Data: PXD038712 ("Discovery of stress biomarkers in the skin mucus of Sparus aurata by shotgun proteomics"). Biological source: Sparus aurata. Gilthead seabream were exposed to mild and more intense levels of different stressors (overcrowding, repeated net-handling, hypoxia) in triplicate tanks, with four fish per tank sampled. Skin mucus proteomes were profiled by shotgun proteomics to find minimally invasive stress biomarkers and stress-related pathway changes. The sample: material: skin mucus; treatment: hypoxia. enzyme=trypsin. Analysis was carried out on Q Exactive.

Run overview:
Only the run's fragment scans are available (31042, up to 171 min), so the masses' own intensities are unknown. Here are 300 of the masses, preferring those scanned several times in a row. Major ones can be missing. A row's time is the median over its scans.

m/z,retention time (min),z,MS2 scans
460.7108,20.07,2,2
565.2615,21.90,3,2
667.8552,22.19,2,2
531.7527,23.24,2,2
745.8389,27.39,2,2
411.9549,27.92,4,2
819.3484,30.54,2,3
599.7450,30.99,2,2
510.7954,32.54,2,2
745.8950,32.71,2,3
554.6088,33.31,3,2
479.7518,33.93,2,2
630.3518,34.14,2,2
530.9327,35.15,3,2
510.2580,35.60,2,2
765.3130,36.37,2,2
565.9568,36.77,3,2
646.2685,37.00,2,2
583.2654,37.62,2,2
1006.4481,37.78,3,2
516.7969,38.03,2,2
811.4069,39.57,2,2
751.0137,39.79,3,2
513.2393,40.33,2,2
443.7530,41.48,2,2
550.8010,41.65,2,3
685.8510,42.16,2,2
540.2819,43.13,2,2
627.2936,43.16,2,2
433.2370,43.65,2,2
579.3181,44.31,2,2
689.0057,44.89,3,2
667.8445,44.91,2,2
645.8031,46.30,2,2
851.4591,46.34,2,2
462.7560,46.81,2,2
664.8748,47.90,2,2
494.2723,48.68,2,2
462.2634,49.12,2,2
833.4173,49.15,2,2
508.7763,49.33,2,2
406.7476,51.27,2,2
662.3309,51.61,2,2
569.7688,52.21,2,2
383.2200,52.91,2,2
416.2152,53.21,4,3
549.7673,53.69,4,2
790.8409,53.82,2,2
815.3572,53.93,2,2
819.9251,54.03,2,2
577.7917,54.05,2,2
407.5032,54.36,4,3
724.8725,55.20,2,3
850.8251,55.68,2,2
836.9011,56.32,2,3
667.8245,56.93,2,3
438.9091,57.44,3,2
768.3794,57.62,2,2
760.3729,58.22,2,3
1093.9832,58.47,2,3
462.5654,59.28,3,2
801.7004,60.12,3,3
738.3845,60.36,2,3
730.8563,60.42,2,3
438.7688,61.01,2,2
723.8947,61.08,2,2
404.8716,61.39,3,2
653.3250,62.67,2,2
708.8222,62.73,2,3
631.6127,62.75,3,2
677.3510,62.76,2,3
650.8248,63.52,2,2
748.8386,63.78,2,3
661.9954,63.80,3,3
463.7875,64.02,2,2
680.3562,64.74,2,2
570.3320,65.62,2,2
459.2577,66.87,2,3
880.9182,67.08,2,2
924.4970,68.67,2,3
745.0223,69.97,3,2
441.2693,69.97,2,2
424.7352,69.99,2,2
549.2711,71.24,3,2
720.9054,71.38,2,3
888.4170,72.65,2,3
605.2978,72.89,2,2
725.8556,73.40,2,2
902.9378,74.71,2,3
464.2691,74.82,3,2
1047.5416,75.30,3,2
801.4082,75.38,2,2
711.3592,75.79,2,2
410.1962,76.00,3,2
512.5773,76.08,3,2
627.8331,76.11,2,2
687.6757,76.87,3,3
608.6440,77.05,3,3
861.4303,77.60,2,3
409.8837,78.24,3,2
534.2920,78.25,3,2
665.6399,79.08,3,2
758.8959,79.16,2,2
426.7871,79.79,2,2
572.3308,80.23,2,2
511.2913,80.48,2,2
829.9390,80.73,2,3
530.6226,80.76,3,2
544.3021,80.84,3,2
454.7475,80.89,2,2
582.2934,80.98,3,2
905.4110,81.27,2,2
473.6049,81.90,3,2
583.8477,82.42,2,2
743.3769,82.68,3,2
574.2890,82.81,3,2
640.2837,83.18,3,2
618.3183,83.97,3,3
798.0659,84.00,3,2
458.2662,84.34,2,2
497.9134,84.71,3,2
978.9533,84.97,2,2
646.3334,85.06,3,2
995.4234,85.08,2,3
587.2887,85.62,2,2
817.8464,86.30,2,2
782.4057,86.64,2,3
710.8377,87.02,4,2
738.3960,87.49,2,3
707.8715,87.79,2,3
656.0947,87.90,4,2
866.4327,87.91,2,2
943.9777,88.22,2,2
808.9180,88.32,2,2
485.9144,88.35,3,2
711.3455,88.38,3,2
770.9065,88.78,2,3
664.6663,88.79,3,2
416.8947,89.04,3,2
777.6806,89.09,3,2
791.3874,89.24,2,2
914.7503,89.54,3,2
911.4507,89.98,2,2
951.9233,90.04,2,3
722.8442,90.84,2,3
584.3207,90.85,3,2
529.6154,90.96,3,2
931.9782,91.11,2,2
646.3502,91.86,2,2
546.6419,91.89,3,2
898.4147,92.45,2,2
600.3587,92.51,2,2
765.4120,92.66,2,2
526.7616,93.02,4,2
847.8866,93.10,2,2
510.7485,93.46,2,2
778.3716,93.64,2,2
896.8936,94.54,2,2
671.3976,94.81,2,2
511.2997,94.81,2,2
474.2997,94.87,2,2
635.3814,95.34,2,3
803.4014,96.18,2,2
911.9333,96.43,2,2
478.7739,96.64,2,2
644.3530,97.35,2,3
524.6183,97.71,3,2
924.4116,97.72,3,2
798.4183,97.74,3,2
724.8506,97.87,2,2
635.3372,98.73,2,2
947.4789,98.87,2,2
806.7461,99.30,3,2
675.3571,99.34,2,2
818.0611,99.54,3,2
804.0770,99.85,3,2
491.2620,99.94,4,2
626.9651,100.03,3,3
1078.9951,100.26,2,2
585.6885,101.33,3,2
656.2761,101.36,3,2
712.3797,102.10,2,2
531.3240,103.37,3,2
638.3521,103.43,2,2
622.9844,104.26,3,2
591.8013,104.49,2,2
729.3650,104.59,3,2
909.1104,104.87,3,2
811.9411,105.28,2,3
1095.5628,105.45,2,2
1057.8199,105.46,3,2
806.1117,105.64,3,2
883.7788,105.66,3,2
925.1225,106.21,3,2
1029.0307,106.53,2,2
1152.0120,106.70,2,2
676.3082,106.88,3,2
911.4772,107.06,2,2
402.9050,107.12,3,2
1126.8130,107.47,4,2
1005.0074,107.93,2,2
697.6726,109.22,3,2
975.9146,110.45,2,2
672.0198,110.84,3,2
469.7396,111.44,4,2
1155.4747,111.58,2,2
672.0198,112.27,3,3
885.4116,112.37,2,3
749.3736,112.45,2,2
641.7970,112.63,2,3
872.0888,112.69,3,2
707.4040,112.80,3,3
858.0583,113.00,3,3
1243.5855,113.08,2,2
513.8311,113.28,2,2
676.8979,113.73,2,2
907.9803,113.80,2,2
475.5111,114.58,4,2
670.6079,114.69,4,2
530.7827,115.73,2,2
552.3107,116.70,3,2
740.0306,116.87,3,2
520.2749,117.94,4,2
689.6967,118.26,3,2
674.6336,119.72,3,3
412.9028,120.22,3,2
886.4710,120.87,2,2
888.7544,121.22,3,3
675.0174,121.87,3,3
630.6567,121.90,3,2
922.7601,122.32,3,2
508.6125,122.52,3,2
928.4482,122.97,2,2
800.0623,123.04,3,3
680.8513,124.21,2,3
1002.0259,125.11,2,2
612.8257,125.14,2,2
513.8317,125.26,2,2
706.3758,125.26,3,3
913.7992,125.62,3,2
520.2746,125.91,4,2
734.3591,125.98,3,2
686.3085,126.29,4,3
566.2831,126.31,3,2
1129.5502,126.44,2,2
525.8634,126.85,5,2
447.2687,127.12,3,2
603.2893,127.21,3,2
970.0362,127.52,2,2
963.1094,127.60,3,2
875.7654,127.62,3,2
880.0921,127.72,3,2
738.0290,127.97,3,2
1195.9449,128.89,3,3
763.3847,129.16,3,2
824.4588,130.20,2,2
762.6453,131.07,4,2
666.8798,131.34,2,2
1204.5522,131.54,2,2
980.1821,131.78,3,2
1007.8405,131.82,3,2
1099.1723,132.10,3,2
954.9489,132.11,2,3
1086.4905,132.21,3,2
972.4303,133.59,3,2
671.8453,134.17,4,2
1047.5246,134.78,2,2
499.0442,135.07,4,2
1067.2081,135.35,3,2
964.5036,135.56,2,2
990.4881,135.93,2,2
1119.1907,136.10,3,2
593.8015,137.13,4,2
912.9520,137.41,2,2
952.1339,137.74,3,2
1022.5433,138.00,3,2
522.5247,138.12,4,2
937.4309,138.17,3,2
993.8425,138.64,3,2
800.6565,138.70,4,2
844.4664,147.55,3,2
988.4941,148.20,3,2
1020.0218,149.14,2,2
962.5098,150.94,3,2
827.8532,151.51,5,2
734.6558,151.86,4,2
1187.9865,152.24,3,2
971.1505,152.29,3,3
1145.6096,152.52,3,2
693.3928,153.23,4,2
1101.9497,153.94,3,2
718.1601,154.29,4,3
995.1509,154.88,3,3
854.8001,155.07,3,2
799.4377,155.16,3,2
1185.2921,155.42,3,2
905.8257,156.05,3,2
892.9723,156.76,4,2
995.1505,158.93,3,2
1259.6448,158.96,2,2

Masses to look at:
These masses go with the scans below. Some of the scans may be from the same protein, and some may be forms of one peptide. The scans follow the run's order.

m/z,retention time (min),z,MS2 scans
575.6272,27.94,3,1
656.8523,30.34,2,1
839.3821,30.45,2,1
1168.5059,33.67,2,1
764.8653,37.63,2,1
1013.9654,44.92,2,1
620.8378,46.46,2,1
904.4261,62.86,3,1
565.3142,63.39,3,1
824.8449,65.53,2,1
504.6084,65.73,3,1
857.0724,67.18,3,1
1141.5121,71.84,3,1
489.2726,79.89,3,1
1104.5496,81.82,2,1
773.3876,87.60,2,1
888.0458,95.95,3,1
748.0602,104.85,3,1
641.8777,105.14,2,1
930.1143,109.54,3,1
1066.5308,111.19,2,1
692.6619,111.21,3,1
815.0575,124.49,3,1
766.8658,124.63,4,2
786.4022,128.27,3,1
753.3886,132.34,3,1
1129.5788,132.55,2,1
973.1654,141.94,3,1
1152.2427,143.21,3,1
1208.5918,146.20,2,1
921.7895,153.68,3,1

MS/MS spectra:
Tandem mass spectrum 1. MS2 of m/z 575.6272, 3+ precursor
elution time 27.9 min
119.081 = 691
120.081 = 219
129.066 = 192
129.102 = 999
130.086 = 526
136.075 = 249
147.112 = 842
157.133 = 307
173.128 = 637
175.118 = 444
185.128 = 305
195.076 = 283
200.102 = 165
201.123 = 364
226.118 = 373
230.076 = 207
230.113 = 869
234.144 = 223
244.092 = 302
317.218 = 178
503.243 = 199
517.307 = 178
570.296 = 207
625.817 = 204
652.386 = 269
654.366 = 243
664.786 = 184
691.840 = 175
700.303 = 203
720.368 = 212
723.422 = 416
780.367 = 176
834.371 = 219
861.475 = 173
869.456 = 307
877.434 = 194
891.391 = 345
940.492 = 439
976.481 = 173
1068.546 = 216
Peak annotations:
175.118  y1
517.307  y4
654.366  y5
869.456  y7
940.492  y8
1068.546  y9
570.296  y10++
691.840  y12++
230.113  b2
625.817  y11-NH3++
Call: TQLDQAQANTHTLQR
Match confidence: very strong
Lower-ranked matches: nothing close
From: Sarcolemmal membrane-associated protein (SLMAP, A0A671XU84)

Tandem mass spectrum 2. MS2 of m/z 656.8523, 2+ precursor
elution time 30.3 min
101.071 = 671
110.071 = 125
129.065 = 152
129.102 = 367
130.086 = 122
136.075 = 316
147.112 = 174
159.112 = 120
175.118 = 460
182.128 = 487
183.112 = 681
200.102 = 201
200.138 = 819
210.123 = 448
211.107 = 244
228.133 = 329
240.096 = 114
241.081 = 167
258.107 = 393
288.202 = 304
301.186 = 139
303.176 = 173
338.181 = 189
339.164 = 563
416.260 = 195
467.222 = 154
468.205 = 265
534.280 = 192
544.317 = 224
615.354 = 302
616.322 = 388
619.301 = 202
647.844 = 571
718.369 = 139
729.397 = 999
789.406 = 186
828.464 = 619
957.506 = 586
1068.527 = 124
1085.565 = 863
Peak annotations:
175.118  y1
303.176  y2
416.260  y3
544.317  y4
615.354  y5
729.397  y6
828.464  y7
957.506  y8
1085.565  y9
228.133  b2
534.280  y9-H2O++
210.123  b2-H2O
211.107  b2-NH3
338.181  b3-H2O
339.164  b3-NH3
467.222  b4-H2O
468.205  b4-NH3
101.071  a1
200.138  a2
647.844  parent-H2O++
200.102  internal AQ
240.096  internal QE-H2O
258.107  internal QE
Call: QVQEVNAQLQR
Match confidence: very strong
Lower-ranked matches: nothing close
From: DnaJ homolog subfamily C member 2 (DNAJC2, A0A671YCL6)

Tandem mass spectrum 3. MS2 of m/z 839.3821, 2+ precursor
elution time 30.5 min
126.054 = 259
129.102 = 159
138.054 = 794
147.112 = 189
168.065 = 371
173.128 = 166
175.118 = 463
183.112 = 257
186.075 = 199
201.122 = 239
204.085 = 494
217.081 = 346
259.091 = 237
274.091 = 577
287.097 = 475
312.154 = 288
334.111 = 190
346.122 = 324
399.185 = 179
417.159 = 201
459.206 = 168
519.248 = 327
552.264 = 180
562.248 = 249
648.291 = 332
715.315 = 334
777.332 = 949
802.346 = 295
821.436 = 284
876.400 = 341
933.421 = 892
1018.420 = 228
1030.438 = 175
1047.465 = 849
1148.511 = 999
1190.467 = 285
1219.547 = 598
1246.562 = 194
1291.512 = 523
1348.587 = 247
Peak annotations:
175.118  y1
519.248  y4
648.291  y5
777.332  y6
876.400  y7
933.421  y8
1047.465  y9
1148.511  y10
1219.547  y11
1348.587  y12
201.122  b2
459.206  b4
802.346  b8
1030.438  y9-NH3
183.112  b2-H2O
312.154  b3-H2O
173.128  a2
217.081  internal SE
259.091  internal EE
346.122  internal SEE
417.159  internal SEEA
Call: LSEEATNGVEETQDR
Match confidence: very strong
Lower-ranked matches: nothing close
From: E3 SUMO-protein ligase RanBP2 (RANBP2, A0A671X3V7)

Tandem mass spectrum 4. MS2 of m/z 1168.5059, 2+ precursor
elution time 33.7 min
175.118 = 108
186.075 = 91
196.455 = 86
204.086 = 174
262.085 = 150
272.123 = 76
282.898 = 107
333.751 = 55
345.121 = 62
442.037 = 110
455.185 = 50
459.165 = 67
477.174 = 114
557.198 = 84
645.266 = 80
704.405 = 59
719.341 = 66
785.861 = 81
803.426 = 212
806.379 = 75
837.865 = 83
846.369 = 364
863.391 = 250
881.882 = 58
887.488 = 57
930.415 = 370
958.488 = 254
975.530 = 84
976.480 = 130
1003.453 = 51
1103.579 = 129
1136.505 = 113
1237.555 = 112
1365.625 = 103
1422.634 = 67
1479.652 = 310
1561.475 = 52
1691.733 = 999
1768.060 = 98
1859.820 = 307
Peak annotations:
175.118  y1
719.341  y6
806.379  y7
863.391  y8
976.480  y9
1136.505  y10
1237.555  y11
1365.625  y13
1422.634  y14
1479.652  y15
1691.733  y17
846.369  y17++
881.882  y18++
1859.820  y19
930.415  y19++
262.085  b2
477.174  b4
645.266  b6
837.865  y17-NH3++
345.121  b3-H2O
459.165  b4-H2O
557.198  b5-NH3
455.185  internal PDGGGA
Call: TC(+57.02)TNPAPDGGGATC(+57.02)LGSSSQNQR
Match confidence: very strong
Lower-ranked matches: nothing close
From: Complement C8 alpha chain (C8A, A0A671W938)

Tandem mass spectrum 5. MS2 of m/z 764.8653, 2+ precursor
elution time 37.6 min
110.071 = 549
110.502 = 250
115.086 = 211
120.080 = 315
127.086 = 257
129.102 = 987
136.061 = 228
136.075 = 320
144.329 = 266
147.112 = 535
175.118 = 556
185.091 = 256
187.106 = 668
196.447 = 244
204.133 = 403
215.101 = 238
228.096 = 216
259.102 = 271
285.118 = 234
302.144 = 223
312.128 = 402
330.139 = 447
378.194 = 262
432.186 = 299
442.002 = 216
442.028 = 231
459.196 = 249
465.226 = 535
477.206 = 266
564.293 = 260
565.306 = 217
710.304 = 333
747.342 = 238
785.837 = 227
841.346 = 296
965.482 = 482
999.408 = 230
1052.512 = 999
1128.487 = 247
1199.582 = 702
Peak annotations:
147.112  y1
204.133  y2
378.194  y4
465.226  y5
564.293  y6
965.482  y10
1052.512  y11
1199.582  y12
259.102  b4
330.139  b5
477.206  b6
129.102  y1-H2O
187.106  y2-NH3
312.128  b5-H2O
459.196  b6-H2O
302.144  a5
120.080  immonium F
Call: SGGGAFSSSVQVSSSGK
Match confidence: very strong
Lower-ranked matches: nothing close
From: Keratin 18a, tandem duplicate 1 (LOC115585319, A0A671U6B7) (or a close relative)

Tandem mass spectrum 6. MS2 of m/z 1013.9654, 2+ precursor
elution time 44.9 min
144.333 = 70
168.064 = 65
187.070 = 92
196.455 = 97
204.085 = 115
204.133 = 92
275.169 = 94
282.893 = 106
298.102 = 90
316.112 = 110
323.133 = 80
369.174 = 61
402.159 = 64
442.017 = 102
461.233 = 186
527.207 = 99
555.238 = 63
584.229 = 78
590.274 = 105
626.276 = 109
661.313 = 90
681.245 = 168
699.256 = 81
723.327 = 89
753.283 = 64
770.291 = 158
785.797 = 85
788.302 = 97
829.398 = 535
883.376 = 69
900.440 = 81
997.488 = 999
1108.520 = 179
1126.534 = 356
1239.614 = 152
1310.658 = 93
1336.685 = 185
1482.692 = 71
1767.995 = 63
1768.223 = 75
Peak annotations:
204.133  y2
275.169  y3
461.233  y5
590.274  y6
661.313  y7
829.398  y9
900.440  y10
997.488  y11
1126.534  y12
1239.614  y13
1310.658  y14
1482.692  y16
187.070  b2
316.112  b3
788.302  b9
1108.520  y12-H2O
298.102  b3-H2O
527.207  b6-H2O
584.229  b7-H2O
699.256  b8-H2O
770.291  b9-H2O
883.376  b10-H2O
369.174  internal PAAE
555.238  internal PAAEGE
Call: EGEAGTGDAIEPAPAAEGEAGK
Match confidence: very strong
Lower-ranked matches: nothing close
From: MARCKS-like 1a (marcksl1a, A0A671WFJ7)

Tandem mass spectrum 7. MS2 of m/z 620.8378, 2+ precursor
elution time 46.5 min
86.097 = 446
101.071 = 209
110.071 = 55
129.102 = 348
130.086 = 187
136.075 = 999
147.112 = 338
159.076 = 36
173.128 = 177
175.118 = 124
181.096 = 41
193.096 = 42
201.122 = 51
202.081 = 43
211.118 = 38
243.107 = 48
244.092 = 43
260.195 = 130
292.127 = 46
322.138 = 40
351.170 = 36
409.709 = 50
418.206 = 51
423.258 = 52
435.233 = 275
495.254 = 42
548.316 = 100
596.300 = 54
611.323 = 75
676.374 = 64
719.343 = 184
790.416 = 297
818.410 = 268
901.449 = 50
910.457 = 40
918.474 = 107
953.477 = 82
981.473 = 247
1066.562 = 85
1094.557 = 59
Peak annotations:
147.112  y1
260.195  y2
423.258  y3
719.343  b6
818.410  b7
409.709  b7++
981.473  b8
1094.557  b9
129.102  y1-H2O
130.086  y1-NH3
211.118  b2-NH3
351.170  b6-H2O++
953.477  a8
1066.562  a9
86.097  immonium L/I
136.075  immonium Y
Call: AREFTNVYIK
Match confidence: strong
Lower-ranked matches: nothing close
From: Polyadenylate-binding protein (pabpc1a, A0A671V875)
Likely interfering peptide: TGYQNQLPYR/2 at m/z 620.31, with b2 159.076, y1 175.118, b3 322.138, y3 435.233, y4 548.316, y5 676.374, y6 790.416, y7 918.474

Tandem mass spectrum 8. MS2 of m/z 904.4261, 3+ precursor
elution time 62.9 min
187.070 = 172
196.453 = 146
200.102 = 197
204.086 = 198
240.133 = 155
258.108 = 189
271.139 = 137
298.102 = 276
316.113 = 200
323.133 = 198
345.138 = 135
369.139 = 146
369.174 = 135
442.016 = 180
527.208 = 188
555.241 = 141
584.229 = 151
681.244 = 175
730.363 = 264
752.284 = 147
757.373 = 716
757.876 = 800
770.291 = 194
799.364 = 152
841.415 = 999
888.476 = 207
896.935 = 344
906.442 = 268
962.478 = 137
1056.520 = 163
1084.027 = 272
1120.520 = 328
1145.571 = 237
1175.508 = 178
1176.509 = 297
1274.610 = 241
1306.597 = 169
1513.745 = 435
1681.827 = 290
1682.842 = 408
Compared with scan 6, this peptide measures about 684.34 Da heavier. Recurring here: that scan's b2 and b3. Shifted by that mass: that scan's y2 to 888.476 (y9 here), y5 to 1145.571 (y12 here), y6 to 1274.610 (y13 here), y9 to 1513.745 (y16 here), y11 to 1681.827 (y18 here).
Peak annotations:
888.476  y9
1145.571  y12
1274.610  y13
1513.745  y16
757.373  y16++
1681.827  y18
841.415  y18++
962.478  y20++
1084.027  y23++
187.070  b2
316.113  b3
896.935  y19-H2O++
298.102  b3-H2O
369.139  b4-H2O
527.208  b6-H2O
584.229  b7-H2O
770.291  b9-H2O
240.133  internal APA
258.108  internal GEA
345.138  internal TGDA
369.174  internal PAAE
555.241  internal PAAEGE
757.876  y16++ M+1
1682.842  y18 M+1
Call: EGEAGTGDAIEPAPAAEGEAGKVEGEAAK
Match confidence: strong
Lower-ranked matches: nothing close
From: MARCKS-like 1a (marcksl1a, A0A671WFJ7)

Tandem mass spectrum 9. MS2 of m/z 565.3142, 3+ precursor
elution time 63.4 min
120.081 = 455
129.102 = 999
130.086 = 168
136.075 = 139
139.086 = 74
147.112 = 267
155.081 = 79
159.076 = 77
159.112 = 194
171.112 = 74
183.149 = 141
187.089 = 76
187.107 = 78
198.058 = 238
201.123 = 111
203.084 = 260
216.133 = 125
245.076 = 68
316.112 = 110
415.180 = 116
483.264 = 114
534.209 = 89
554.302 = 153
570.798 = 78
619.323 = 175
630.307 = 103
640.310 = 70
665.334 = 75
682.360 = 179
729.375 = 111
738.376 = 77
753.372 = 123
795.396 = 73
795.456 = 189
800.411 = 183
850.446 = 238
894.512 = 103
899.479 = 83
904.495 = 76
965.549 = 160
Peak annotations:
147.112  y1
483.264  y4
554.302  y5
682.360  y6
894.512  y8
965.549  y9
216.133  b2
630.307  b6
729.375  b7
800.411  b8
899.479  b9
129.102  y1-H2O
130.086  y1-NH3
201.123  y2-NH3
665.334  y6-NH3
316.112  internal DEA
415.180  internal VDEA
Call: SKVDEAVAVLQAHQAK
Match confidence: very strong
Lower-ranked matches: nothing close
From: Polyadenylate-binding protein (pabpc1a, A0A671V875)

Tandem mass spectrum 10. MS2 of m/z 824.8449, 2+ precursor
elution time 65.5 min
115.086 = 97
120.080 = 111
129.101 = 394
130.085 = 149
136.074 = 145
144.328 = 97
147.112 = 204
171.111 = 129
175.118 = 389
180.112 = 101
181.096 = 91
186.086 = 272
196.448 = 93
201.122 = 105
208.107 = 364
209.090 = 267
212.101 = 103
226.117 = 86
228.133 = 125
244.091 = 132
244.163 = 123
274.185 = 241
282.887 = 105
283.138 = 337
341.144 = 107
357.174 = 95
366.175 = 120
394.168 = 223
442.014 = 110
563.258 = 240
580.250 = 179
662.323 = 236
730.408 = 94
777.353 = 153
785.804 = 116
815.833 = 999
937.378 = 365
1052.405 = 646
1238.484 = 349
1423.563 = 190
Peak annotations:
175.118  y1
274.185  y2
563.258  y4
662.323  y5
777.353  y6
937.378  y7
1052.405  y8
1238.484  y9
1423.563  y11
226.117  b2
283.138  b3
208.107  b2-H2O
209.090  b2-NH3
394.168  b4-NH3
580.250  b5-NH3
815.833  parent-H2O++
186.086  internal GQ
Call: QPGQWDC(+57.02)DVC(+57.02)EVR
Match confidence: very strong
Lower-ranked matches: nothing close
From: E3 SUMO-protein ligase RanBP2 (RANBP2, A0A671X3V7)

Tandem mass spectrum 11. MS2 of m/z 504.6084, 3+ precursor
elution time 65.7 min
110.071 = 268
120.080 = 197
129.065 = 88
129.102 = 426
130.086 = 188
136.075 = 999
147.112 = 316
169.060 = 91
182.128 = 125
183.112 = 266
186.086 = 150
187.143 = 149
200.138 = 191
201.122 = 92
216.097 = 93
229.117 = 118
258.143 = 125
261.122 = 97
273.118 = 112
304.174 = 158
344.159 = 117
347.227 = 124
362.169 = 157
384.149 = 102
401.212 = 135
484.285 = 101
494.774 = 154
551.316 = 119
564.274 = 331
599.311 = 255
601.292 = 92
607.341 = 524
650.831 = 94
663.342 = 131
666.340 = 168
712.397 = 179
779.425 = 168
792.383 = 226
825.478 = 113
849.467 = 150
Peak annotations:
147.112  y1
347.227  y3
607.341  y5
304.174  y5++
849.467  y7
401.212  b4
564.274  b5
663.342  b6
792.383  b7
129.102  y1-H2O
130.086  y1-NH3
183.112  internal TV-H2O
201.122  internal TV
216.097  internal SQ
229.117  internal VE
261.122  internal PY
273.118  internal GSQ
344.159  internal PYT-H2O
362.169  internal PYT
136.075  immonium Y
Call: KGSQYVELPYTVK
Match confidence: very strong
Lower-ranked matches: nothing close
From: N(6)-L-threonylcarbamoyladenine synthase (OSGEP, A0A671VPK1)

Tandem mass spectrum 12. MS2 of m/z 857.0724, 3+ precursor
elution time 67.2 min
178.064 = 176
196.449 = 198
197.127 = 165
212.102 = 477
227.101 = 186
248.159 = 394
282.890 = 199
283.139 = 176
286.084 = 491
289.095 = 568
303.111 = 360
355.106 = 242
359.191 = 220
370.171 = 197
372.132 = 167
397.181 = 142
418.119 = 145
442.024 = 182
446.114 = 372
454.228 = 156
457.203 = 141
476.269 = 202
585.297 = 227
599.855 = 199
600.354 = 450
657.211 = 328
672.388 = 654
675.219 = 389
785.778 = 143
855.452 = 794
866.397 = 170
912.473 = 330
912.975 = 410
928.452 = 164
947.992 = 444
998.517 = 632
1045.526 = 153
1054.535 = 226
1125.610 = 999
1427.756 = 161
Peak annotations:
248.159  y2
476.269  y4
672.388  y6
1125.610  y10
1427.756  y13
855.452  y16++
912.473  y17++
947.992  y18++
998.517  y19++
286.084  b3
446.114  b4
675.219  b6
359.191  y3-H2O
657.211  b6-H2O
418.119  a4
197.127  internal PV
212.102  internal NP
283.139  internal ANP
289.095  internal C(+57.02)Q
303.111  internal AAC(+57.02)
370.171  internal PNAS
397.181  internal ANPN
454.228  internal PDIQ
457.203  internal PNASS
585.297  internal PNASSK
912.975  y17++ M+1
Call: C(+39.99)AAC(+57.02)QTANPNASSKPDIQPVVETK
Match confidence: weak
Lower-ranked matches: nothing close
From: E3 SUMO-protein ligase RanBP2 (RANBP2, A0A671X3V7), if the peptide is right

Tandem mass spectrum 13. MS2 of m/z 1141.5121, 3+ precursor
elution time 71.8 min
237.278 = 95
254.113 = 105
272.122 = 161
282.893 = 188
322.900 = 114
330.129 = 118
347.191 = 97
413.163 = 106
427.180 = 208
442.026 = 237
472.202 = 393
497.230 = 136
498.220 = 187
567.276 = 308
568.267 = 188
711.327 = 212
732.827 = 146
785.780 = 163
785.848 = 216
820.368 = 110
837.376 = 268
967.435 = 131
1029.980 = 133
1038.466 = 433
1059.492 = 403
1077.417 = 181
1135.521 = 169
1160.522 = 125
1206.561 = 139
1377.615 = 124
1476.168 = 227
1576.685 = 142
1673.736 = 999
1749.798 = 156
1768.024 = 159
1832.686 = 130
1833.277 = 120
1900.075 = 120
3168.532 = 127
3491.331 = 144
Peak annotations:
347.191  y3
820.368  y8
1059.492  y11
1160.522  y12
1576.685  y16
1673.736  y17
837.376  y17++
272.122  b3
472.202  b5
967.435  b10
1038.466  b11
1135.521  b12
1206.561  b13
254.113  b3-H2O
330.129  internal AEE
413.163  internal PAED
427.180  internal EEAP
498.220  internal PAEEA
567.276  internal PPTEAA
Call: AAEEAPPTEAAPAEEAAAAPAEDTTPAASEGEAKAE with an M+1 precursor
Match confidence: strong
Lower-ranked matches: nothing close
From: MARCKS-like 1a (marcksl1a, A0A671WFJ7)

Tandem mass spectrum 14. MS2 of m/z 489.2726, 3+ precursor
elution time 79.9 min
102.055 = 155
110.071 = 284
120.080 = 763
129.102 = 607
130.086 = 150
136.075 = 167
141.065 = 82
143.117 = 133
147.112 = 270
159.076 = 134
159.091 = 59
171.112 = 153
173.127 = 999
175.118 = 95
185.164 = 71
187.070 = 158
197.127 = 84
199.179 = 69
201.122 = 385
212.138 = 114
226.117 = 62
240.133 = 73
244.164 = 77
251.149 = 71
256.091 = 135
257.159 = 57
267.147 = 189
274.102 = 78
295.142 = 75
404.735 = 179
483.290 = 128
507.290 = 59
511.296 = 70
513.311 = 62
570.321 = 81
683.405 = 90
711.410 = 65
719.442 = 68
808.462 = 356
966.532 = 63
Peak annotations:
147.112  y1
511.296  y4
711.410  y6
808.462  y7
404.735  y7++
966.532  y9
201.122  b2
129.102  y1-H2O
130.086  y1-NH3
173.127  a2
141.065  internal SA-H2O
143.117  internal LG-CO
159.076  internal SA
171.112  internal LG
187.070  internal GE
251.149  internal LH
256.091  internal GES-H2O
274.102  internal GES
102.055  immonium E
110.071  immonium H
Call: SLLGESAPSLHLNK
Match confidence: strong
Lower-ranked matches: nothing close
From: ArfGAP with FG repeats 1a (AGFG1, A0A671XNJ1)

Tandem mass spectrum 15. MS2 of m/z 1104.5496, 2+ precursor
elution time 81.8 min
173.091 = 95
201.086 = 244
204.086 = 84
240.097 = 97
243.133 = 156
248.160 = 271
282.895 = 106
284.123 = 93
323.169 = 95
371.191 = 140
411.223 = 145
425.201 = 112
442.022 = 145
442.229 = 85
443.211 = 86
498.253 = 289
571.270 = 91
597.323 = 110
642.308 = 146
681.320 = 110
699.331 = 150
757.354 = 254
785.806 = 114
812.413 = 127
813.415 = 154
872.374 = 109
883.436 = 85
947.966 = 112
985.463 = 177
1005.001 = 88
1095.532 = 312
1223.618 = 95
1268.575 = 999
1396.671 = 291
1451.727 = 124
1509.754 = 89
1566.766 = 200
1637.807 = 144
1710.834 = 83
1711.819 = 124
Peak annotations:
248.160  y2
411.223  y3
498.253  y4
597.323  y5
757.354  y6
872.374  y7
985.463  y8
1268.575  y11
1396.671  y12
1509.754  y13
1566.766  y14
1637.807  y15
883.436  y16++
947.966  y17++
201.086  b2
443.211  b4
571.270  b5
642.308  b6
699.331  b7
812.413  b8
1223.618  b12
1451.727  b14
1710.834  b16
425.201  b4-H2O
681.320  b7-H2O
173.091  a2
1095.532  parent-H2O++
243.133  internal LE
284.123  internal PAD
371.191  internal LEQ
442.229  internal ALEQ
Call: EALEQAGLKPADIDC(+57.02)VSYTK
Match confidence: very strong
Lower-ranked matches: nothing close
From: N(6)-L-threonylcarbamoyladenine synthase (OSGEP, A0A671VPK1)

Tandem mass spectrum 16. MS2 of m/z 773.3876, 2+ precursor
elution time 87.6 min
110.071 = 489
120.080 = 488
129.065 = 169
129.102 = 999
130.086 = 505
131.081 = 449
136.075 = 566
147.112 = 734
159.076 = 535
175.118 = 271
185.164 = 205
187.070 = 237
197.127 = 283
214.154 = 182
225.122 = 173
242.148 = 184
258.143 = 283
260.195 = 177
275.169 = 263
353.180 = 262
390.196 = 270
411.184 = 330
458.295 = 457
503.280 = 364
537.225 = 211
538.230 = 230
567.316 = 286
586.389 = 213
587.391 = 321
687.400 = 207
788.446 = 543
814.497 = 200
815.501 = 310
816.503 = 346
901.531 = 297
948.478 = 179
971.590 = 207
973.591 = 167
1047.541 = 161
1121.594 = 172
Peak annotations:
147.112  y1
275.169  y2
390.196  y3
503.280  y4
687.400  y6
788.446  y7
901.531  y8
159.076  b2
129.102  y1-H2O
130.086  y1-NH3
258.143  y2-NH3
131.081  a2
Call: SAEGDGQITAILDQK
Match confidence: very strong
Lower-ranked matches: nothing close
From: RUN and FYVE domain containing 3 (RUFY3, A0A671UHG8)

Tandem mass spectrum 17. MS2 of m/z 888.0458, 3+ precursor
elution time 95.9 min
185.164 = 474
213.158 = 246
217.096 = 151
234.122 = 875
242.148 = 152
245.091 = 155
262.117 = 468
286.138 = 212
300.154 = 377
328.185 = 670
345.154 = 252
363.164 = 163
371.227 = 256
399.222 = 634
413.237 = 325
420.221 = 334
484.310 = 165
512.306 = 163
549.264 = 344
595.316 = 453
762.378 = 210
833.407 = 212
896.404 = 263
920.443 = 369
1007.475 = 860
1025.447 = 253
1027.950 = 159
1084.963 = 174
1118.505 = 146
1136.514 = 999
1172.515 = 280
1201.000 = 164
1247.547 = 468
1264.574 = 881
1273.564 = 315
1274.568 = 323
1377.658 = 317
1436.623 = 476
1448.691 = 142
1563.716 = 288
Peak annotations:
595.316  y4
896.404  y7
1025.447  y8
1172.515  y9
1273.564  y10
1436.623  y11
1084.963  y18++
1201.000  y20++
262.117  b2
363.164  b3
245.091  b2-NH3
345.154  b3-H2O
234.122  a2
1274.568  y10 M+1
Call: NFTMDTENSSVYTFEGEDYREK
Match confidence: strong
Lower-ranked matches: nothing close
From: SNF2 related chromatin remodeling ATPase 5 (SMARCA1, A0A671UXN3)

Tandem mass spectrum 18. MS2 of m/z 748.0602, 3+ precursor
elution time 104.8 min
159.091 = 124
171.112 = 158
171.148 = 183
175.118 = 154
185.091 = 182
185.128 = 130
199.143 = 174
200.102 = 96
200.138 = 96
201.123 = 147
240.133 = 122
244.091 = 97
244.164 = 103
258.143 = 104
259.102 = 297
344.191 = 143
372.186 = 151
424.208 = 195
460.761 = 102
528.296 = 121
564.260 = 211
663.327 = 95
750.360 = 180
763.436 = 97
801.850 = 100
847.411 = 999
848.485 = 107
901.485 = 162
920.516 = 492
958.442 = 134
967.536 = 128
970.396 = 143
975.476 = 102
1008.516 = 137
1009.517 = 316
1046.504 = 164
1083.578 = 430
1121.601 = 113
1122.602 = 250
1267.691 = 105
Peak annotations:
564.260  y5
663.327  y6
750.360  y7
847.411  y8
424.208  y8++
975.476  y9
1046.504  y10
199.143  b2
920.516  b8
460.761  b8++
1083.578  b9
1267.691  b11
258.143  y2-H2O
372.186  y3-H2O
958.442  y9-NH3
171.148  a2
185.091  internal PS
185.128  internal LA
200.102  internal AQ
244.091  internal NE
Call: VVLHTLQEYLAQPSVSSNEK
Match confidence: strong
Lower-ranked matches: nothing close
From: E3 SUMO-protein ligase RanBP2 (RANBP2, A0A671X3V7)

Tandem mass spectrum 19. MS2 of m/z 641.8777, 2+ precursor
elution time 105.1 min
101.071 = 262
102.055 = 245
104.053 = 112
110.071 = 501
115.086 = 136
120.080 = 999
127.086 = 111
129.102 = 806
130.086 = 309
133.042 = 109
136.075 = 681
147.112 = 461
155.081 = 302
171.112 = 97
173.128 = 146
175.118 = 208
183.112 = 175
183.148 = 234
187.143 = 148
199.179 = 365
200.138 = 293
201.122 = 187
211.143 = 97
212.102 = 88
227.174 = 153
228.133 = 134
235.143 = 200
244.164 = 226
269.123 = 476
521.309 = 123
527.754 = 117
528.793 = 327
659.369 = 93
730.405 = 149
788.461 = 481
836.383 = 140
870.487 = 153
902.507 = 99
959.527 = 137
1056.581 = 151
Peak annotations:
147.112  y1
521.309  y4
788.461  y7
902.507  y8
959.527  y9
1056.581  y10
528.793  y10++
227.174  b2
129.102  y1-H2O
130.086  y1-NH3
199.179  a2
269.123  internal PGN
120.080  immonium F
Call: LLPGNPAVFNLK
Match confidence: very strong
Lower-ranked matches: nothing close
From: E3 SUMO-protein ligase RanBP2 (RANBP2, A0A671X3V7)

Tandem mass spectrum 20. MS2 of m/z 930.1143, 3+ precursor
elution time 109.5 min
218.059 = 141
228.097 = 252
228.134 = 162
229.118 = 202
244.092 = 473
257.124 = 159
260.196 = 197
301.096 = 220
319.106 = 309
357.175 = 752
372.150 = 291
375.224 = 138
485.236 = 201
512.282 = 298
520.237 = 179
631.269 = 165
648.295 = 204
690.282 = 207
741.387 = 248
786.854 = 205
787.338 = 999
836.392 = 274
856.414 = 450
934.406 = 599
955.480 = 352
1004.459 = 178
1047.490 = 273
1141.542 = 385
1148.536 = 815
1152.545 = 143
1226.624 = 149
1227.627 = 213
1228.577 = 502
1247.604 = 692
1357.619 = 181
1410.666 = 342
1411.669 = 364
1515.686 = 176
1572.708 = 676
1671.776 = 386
Peak annotations:
260.196  y2
375.224  y3
512.282  y4
741.387  y6
856.414  y7
955.480  y8
1141.542  y10
1228.577  y11
1357.619  y12
1515.686  y14
1572.708  y15
786.854  y15++
1671.776  y16
836.392  y16++
1152.545  y21++
229.118  b2
357.175  b3
485.236  b4
648.295  b5
1004.459  b8
631.269  b5-NH3
228.134  internal LN
244.092  internal DQ
257.124  internal QQ
372.150  internal DQQ
520.237  internal YLNE
Call: IDQQYLNEIVGGTESGEVDTQHDLK
Match confidence: very strong
Lower-ranked matches: nothing close
From: Pre-mRNA-splicing factor 18 (PRPF18, A0A671Y6Q3)

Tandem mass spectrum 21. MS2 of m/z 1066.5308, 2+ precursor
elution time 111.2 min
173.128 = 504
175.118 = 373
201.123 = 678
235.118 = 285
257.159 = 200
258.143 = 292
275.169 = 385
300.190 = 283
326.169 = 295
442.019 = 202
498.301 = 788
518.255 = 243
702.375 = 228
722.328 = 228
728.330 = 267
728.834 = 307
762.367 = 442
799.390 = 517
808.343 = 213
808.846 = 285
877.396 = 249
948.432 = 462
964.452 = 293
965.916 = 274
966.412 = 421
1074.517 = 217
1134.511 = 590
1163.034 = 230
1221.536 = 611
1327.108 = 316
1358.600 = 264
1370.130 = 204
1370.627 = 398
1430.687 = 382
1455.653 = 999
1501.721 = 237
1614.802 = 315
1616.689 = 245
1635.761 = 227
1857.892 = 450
Peak annotations:
275.169  y2
518.255  y4
702.375  y6
498.301  b4
799.390  b7
1074.517  b9
1430.687  b12
1501.721  b13
1614.802  b14
1857.892  b16
257.159  y2-H2O
258.143  y2-NH3
Call: RLLDGEDFQLQDALQDQK
Match confidence: strong
Lower-ranked matches: nothing close
From: Keratin 18a, tandem duplicate 1 (LOC115585319, A0A671U6B7) (or a close relative)

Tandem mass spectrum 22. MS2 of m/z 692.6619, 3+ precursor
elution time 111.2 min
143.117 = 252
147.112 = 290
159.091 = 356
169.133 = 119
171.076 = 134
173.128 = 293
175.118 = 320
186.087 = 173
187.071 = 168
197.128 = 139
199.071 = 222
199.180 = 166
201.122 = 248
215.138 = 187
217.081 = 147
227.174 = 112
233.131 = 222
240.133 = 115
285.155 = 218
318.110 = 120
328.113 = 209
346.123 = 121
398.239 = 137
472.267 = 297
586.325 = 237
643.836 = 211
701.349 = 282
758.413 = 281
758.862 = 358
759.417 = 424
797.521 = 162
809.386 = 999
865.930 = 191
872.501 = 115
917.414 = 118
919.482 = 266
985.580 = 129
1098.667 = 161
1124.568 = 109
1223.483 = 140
Peak annotations:
175.118  y1
472.267  y8++
586.325  y10++
643.836  y11++
701.349  y12++
758.862  y13++
809.386  y14++
865.930  y15++
217.081  b2
346.123  b3
199.071  b2-H2O
328.113  b3-H2O
187.071  internal DA
197.128  internal IT-H2O
199.180  internal IL-CO
215.138  internal IT
227.174  internal IL
Call: ESEITDDDIDAILERGER
Match confidence: very strong
Lower-ranked matches: nothing close
From: SNF2 related chromatin remodeling ATPase 5 (SMARCA1, A0A671UXN3)

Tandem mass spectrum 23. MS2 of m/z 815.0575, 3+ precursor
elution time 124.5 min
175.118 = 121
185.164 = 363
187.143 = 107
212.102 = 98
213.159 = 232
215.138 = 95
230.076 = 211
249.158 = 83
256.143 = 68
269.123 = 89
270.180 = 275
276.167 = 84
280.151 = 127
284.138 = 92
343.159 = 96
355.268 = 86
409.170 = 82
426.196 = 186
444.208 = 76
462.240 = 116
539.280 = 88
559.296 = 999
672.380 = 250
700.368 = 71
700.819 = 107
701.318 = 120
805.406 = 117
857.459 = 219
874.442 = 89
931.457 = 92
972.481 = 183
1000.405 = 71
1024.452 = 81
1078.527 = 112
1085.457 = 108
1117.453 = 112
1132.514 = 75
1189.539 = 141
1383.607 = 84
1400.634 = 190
Peak annotations:
462.240  y3
805.406  y6
874.442  b7
1078.527  b9
1189.539  y9-H2O
249.158  a2
Call: YLERPSQFGGTEC(+57.02)IETLWEK
Match confidence: weak
Lower-ranked matches: nothing close
From: Complement C8 alpha chain (C8A, A0A671W938), if the peptide is right

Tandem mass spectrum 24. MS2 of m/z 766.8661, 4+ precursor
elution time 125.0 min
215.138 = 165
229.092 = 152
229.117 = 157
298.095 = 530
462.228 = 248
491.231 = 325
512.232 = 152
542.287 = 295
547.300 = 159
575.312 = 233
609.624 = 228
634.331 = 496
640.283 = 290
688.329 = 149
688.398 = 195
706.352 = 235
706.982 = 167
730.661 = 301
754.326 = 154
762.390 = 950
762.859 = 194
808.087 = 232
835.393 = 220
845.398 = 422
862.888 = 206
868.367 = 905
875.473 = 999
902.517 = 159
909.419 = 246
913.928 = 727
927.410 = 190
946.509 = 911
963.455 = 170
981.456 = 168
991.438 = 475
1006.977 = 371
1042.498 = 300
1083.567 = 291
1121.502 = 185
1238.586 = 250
Peak annotations:
547.300  y4
634.331  y5
762.390  y6
875.473  y7
946.509  y8
1083.567  y9
542.287  y9++
845.398  y14++
913.928  y15++
609.624  y15+++
963.455  y16++
1006.977  y17++
1042.498  y18++
298.095  b2
640.283  b5
754.326  b7
868.367  b8
981.456  b9
491.231  b9++
1238.586  b12
688.329  b13++
862.888  b16++
927.410  b17++
991.438  b18++
706.982  b19+++
730.661  b20+++
1121.502  b11-H2O
215.138  internal TL
229.092  internal GGN
Call: HC(+57.02)QTLGGNLASVHSFDEQHAIQSMIQR
Match confidence: very strong
Lower-ranked matches: nothing close
From: C-type lectin domain-containing protein (LOC115589121, A0A671TQJ0)

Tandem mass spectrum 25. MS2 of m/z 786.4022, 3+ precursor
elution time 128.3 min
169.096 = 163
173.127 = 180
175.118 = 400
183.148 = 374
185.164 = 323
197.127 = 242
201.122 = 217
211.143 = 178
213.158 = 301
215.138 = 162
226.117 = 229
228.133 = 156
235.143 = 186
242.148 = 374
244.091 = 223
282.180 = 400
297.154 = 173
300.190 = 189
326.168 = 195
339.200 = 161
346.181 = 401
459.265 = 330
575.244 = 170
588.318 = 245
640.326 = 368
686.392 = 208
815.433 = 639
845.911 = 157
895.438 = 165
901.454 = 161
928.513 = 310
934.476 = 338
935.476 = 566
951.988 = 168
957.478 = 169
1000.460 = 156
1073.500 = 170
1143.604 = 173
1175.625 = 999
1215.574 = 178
Peak annotations:
175.118  y1
346.181  y3
459.265  y4
686.392  y6
815.433  y7
928.513  y8
1143.604  y10
640.326  b6
169.096  b2-NH3
575.244  internal PSFNE
Call: GKDEPIPSFNESQIENLIGNR
Match confidence: strong
Lower-ranked matches: nothing close
From: Cell division cycle and apoptosis regulator protein 1 (CCAR1, A0A671YMD9)

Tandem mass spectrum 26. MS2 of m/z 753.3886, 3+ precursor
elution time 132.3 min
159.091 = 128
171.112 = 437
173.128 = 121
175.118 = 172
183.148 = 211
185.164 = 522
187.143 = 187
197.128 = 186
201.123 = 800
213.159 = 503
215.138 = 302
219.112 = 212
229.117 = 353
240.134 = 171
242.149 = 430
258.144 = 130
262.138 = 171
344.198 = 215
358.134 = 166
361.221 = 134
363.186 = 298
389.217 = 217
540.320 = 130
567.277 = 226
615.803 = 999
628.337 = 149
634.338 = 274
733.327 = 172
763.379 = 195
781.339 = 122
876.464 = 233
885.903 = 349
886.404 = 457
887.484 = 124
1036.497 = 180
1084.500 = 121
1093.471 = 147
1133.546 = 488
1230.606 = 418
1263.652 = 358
Peak annotations:
262.138  y2
363.186  y3
634.338  y6
763.379  y7
876.464  y8
1036.497  y9
1133.546  y10
567.277  y10++
1230.606  y11
615.803  y11++
213.159  b2
344.198  b3
258.144  y5-H2O++
540.320  b5-H2O
185.164  a2
171.112  internal GI
187.143  internal LT-CO
197.128  internal LT-H2O
215.138  internal LT
242.149  internal LQ
358.134  internal QND
Call: VLMLTLQNDPPC(+57.02)LETGITDK
Match confidence: very strong
Lower-ranked matches: nothing close
From: non-specific serine/threonine protein kinase (oxsr1, A0A671YA20)

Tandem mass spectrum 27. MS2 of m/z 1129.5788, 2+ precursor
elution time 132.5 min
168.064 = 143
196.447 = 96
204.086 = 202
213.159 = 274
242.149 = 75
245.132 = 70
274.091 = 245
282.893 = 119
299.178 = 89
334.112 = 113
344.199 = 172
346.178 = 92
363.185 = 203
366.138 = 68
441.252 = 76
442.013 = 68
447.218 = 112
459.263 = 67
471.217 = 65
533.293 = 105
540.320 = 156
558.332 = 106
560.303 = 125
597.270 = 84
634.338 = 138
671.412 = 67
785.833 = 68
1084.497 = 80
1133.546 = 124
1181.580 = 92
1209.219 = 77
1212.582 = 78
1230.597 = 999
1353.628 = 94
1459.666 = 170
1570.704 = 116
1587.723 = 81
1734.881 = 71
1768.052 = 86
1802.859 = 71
The same neutral mass as scan 26, in a different charge state and at about the same time. Recurring here: that scan's b2, b3, y3, y6, y10 and y11.
Peak annotations:
363.185  y3
533.293  y5
634.338  y6
1133.546  y10
1230.597  y11
1459.666  y13
1587.723  y14
213.159  b2
344.199  b3
558.332  b5
671.412  b6
1212.582  y11-H2O
1570.704  y14-NH3
540.320  b5-H2O
242.149  internal LQ
245.132  internal LM
346.178  internal MLT
459.263  internal LMLT
471.217  internal LQND
597.270  internal PPC(+57.02)LE
Call: VLMLTLQNDPPC(+57.02)LETGITDK
Match confidence: very strong
Lower-ranked matches: nothing close
From: non-specific serine/threonine protein kinase (oxsr1, A0A671YA20)

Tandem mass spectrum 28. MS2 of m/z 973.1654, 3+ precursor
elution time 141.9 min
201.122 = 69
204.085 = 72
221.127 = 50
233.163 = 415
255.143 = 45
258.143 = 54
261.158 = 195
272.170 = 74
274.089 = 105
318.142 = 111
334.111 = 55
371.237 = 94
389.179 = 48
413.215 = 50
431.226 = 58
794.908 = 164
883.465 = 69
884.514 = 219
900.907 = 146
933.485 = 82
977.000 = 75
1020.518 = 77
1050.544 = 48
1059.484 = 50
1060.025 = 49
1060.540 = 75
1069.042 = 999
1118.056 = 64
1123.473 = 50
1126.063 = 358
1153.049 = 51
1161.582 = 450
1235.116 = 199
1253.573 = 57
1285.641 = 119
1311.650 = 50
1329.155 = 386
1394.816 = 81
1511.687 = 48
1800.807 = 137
Peak annotations:
272.170  y2
371.237  y3
884.514  y8
933.485  y16++
977.000  y17++
1020.518  y18++
1069.042  y19++
1126.063  y20++
1161.582  y21++
1235.116  y22++
1285.641  y23++
1329.155  y24++
261.158  b2
1153.049  b21++
255.143  y2-NH3
431.226  b4-H2O
233.163  a2
201.122  internal IS
Call: FISTFANPSSTGLYFREDGTLLEVPR
Match confidence: very strong
Lower-ranked matches: nothing close
From: Uncharacterized protein (ppp4r1l, A0A671U3J2)

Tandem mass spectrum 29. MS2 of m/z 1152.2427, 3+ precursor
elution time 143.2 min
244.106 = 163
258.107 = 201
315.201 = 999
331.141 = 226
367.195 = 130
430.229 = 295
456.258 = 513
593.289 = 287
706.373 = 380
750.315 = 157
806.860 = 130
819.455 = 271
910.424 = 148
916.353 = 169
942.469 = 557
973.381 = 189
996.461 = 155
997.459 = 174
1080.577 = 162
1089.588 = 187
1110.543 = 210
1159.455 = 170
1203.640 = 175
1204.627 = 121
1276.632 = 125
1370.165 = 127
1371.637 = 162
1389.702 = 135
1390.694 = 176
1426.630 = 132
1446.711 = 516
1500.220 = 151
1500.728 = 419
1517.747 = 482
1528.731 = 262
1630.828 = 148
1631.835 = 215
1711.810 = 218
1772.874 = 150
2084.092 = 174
Peak annotations:
315.201  y3
430.229  y4
593.289  y5
706.373  y6
819.455  y7
1089.588  y10
1203.640  y11
1389.702  y13
1446.711  y14
1517.747  y15
1630.828  y16
2084.092  y21
1370.165  y28++
1500.220  y30++
1528.731  y31++
456.258  b4
806.860  b16++
1500.728  y15-NH3
244.106  internal WG
1390.694  y13 M+1
1631.835  y16 M+1
Call: LVWGPYGMDSGAHPSGVLIAGGENGNVILYDPAK
Match confidence: very strong
Lower-ranked matches: nothing close
From: Protein transport protein Sec31A (SEC31A, A0A671WPR0)

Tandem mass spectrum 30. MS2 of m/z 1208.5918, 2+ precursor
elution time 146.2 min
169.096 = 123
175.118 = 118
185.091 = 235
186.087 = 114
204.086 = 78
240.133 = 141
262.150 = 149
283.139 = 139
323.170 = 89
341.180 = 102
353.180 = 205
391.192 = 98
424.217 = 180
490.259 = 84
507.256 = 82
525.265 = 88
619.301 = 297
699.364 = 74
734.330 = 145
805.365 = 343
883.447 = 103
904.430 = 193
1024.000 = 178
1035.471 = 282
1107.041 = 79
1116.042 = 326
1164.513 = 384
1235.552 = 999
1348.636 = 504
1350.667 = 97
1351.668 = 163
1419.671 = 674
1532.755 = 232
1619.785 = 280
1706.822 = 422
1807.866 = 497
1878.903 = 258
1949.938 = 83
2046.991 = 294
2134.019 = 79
Peak annotations:
175.118  y1
262.150  y2
391.192  y3
490.259  y4
619.301  y5
734.330  y6
805.365  y7
904.430  y8
1035.471  y9
1164.513  y10
1235.552  y11
1348.636  y12
1419.671  y13
1532.755  y14
1619.785  y15
1706.822  y16
1807.866  y17
1878.903  y18
1949.938  y19
2046.991  y20
1024.000  y20++
2134.019  y21
1116.042  y22++
186.087  b2
283.139  b3
1107.041  y22-H2O++
169.096  internal AP
185.091  internal PS
240.133  internal PAA
341.180  internal PAAT
353.180  internal APSP
424.217  internal PSPAA
525.265  internal PSPAAT
Call: NAPSPAATSSLAIAEMVADEVESR
Match confidence: very strong
Lower-ranked matches: nothing close
From: L-2-hydroxyglutarate dehydrogenase, mitochondrial (L2HGDH, A0A671X3U8)

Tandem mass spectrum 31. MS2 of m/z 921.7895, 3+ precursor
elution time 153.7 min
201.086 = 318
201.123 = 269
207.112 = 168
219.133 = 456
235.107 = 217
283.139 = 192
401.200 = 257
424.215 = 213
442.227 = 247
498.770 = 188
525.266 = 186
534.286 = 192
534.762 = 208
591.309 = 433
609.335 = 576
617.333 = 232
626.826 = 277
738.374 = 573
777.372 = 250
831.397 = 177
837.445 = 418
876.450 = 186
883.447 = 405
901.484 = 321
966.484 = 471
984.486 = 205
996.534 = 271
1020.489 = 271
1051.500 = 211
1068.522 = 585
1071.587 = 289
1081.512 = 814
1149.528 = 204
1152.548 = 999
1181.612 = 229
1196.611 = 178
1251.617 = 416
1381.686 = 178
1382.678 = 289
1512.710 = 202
Compared with scan 30, the neutral mass is about 347.18 Da heavier. Recurring here: scan 30's b3. Shifted by that mass: scan 30's y2 to 609.335 (y5 here), y3 to 738.374 (y6 here), y4 to 837.445 (y7 here), y5 to 966.484 (y8 here), y6 to 1081.512 (y9 here).
Peak annotations:
219.133  y2
609.335  y5
738.374  y6
837.445  y7
966.484  y8
1081.512  y9
1152.548  y10
1251.617  y11
283.139  b3
1068.522  b12
1181.612  b13
1381.686  b15
201.123  y2-H2O
1051.500  b12-NH3
201.086  internal AE
207.112  internal FS-CO
235.107  internal FS
424.215  internal PSPAA
525.266  internal PSPAAT
1382.678  b15 M+1
Call: NAPSPAATSSLAIAEMVADEVESRFSL
Match confidence: strong
Lower-ranked matches: nothing close
From: L-2-hydroxyglutarate dehydrogenase, mitochondrial (L2HGDH, A0A671X3U8)

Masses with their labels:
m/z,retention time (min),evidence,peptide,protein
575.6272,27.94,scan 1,TQLDQAQANTHTLQR,SLMAP
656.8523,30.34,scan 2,QVQEVNAQLQR,DNAJC2
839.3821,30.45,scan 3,LSEEATNGVEETQDR,RANBP2
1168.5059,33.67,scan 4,TC(+57.02)TNPAPDGGGATC(+57.02)LGSSSQNQR,C8A
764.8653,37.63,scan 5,SGGGAFSSSVQVSSSGK,"Keratin 18a, tandem duplicate 1 (A0A671U6B7) (or a close relative)"
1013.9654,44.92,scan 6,EGEAGTGDAIEPAPAAEGEAGK,marcksl1a
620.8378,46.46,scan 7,AREFTNVYIK,pabpc1a
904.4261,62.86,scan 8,EGEAGTGDAIEPAPAAEGEAGKVEGEAAK,marcksl1a
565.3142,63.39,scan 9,SKVDEAVAVLQAHQAK,pabpc1a
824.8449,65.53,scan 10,QPGQWDC(+57.02)DVC(+57.02)EVR,RANBP2
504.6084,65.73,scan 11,KGSQYVELPYTVK,OSGEP
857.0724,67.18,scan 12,C(+39.99)AAC(+57.02)QTANPNASSKPDIQPVVETK (only a guess),"RANBP2, if the peptide is right"
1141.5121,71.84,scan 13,AAEEAPPTEAAPAEEAAAAPAEDTTPAASEGEAKAE with an M+1 precursor,marcksl1a
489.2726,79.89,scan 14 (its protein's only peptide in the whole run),SLLGESAPSLHLNK,AGFG1 (rests on one peptide)
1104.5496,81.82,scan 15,EALEQAGLKPADIDC(+57.02)VSYTK,OSGEP
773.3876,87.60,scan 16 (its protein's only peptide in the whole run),SAEGDGQITAILDQK,RUFY3 (rests on one peptide)
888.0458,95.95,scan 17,NFTMDTENSSVYTFEGEDYREK,SMARCA1
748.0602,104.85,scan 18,VVLHTLQEYLAQPSVSSNEK,RANBP2
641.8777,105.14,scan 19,LLPGNPAVFNLK,RANBP2
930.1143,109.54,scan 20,IDQQYLNEIVGGTESGEVDTQHDLK,PRPF18
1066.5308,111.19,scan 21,RLLDGEDFQLQDALQDQK,"Keratin 18a, tandem duplicate 1 (A0A671U6B7) (or a close relative)"
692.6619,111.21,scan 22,ESEITDDDIDAILERGER,SMARCA1
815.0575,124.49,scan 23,YLERPSQFGGTEC(+57.02)IETLWEK (uncertain),"C8A, if the peptide is right"
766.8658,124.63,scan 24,HC(+57.02)QTLGGNLASVHSFDEQHAIQSMIQR,C-type lectin domain-containing protein (A0A671TQJ0)
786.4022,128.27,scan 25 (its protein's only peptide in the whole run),GKDEPIPSFNESQIENLIGNR,CCAR1 (rests on one peptide)
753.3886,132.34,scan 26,VLMLTLQNDPPC(+57.02)LETGITDK,oxsr1
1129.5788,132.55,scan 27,VLMLTLQNDPPC(+57.02)LETGITDK,oxsr1
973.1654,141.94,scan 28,FISTFANPSSTGLYFREDGTLLEVPR,ppp4r1l
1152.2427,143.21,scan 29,LVWGPYGMDSGAHPSGVLIAGGENGNVILYDPAK,SEC31A
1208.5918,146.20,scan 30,NAPSPAATSSLAIAEMVADEVESR,L2HGDH
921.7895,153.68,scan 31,NAPSPAATSSLAIAEMVADEVESRFSL,L2HGDH

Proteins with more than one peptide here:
- Scans 3, 10, 18 and 19: 4 peptides of E3 SUMO-protein ligase RanBP2 (RANBP2, A0A671X3V7). These scans cover residues 124-135, 206-225, 698-712 and 1548-1560 of its 3092 residues. Scan 12 may belong here too.
- Scans 5 and 21: 2 peptides of Keratin 18a, tandem duplicate 1 (LOC115585319, A0A671U6B7). These scans cover residues 57-73 and 383-400 of its 427 residues.
- Scans 6, 8 and 13: 3 peptides of MARCKS-like 1a (marcksl1a, A0A671WFJ7). These scans cover residues 63-91 and 175-210 of its 210 residues.
- Scans 7 and 9: 2 peptides of Polyadenylate-binding protein (pabpc1a, A0A671V875). These scans cover residues 187-196 and 605-620 of its 635 residues.
- Scans 11 and 15: 2 peptides of N(6)-L-threonylcarbamoyladenine synthase (OSGEP, A0A671VPK1). These scans cover residues 82-101 and 209-221 of its 359 residues.
- Scans 17 and 22: 2 peptides of SNF2 related chromatin remodeling ATPase 5 (SMARCA1, A0A671UXN3). These scans cover residues 648-665 and 684-705 of its 1040 residues.
- Scans 30 and 31: 2 peptides of L-2-hydroxyglutarate dehydrogenase, mitochondrial (L2HGDH, A0A671X3U8). These scans cover residues 446-472 of its 472 residues.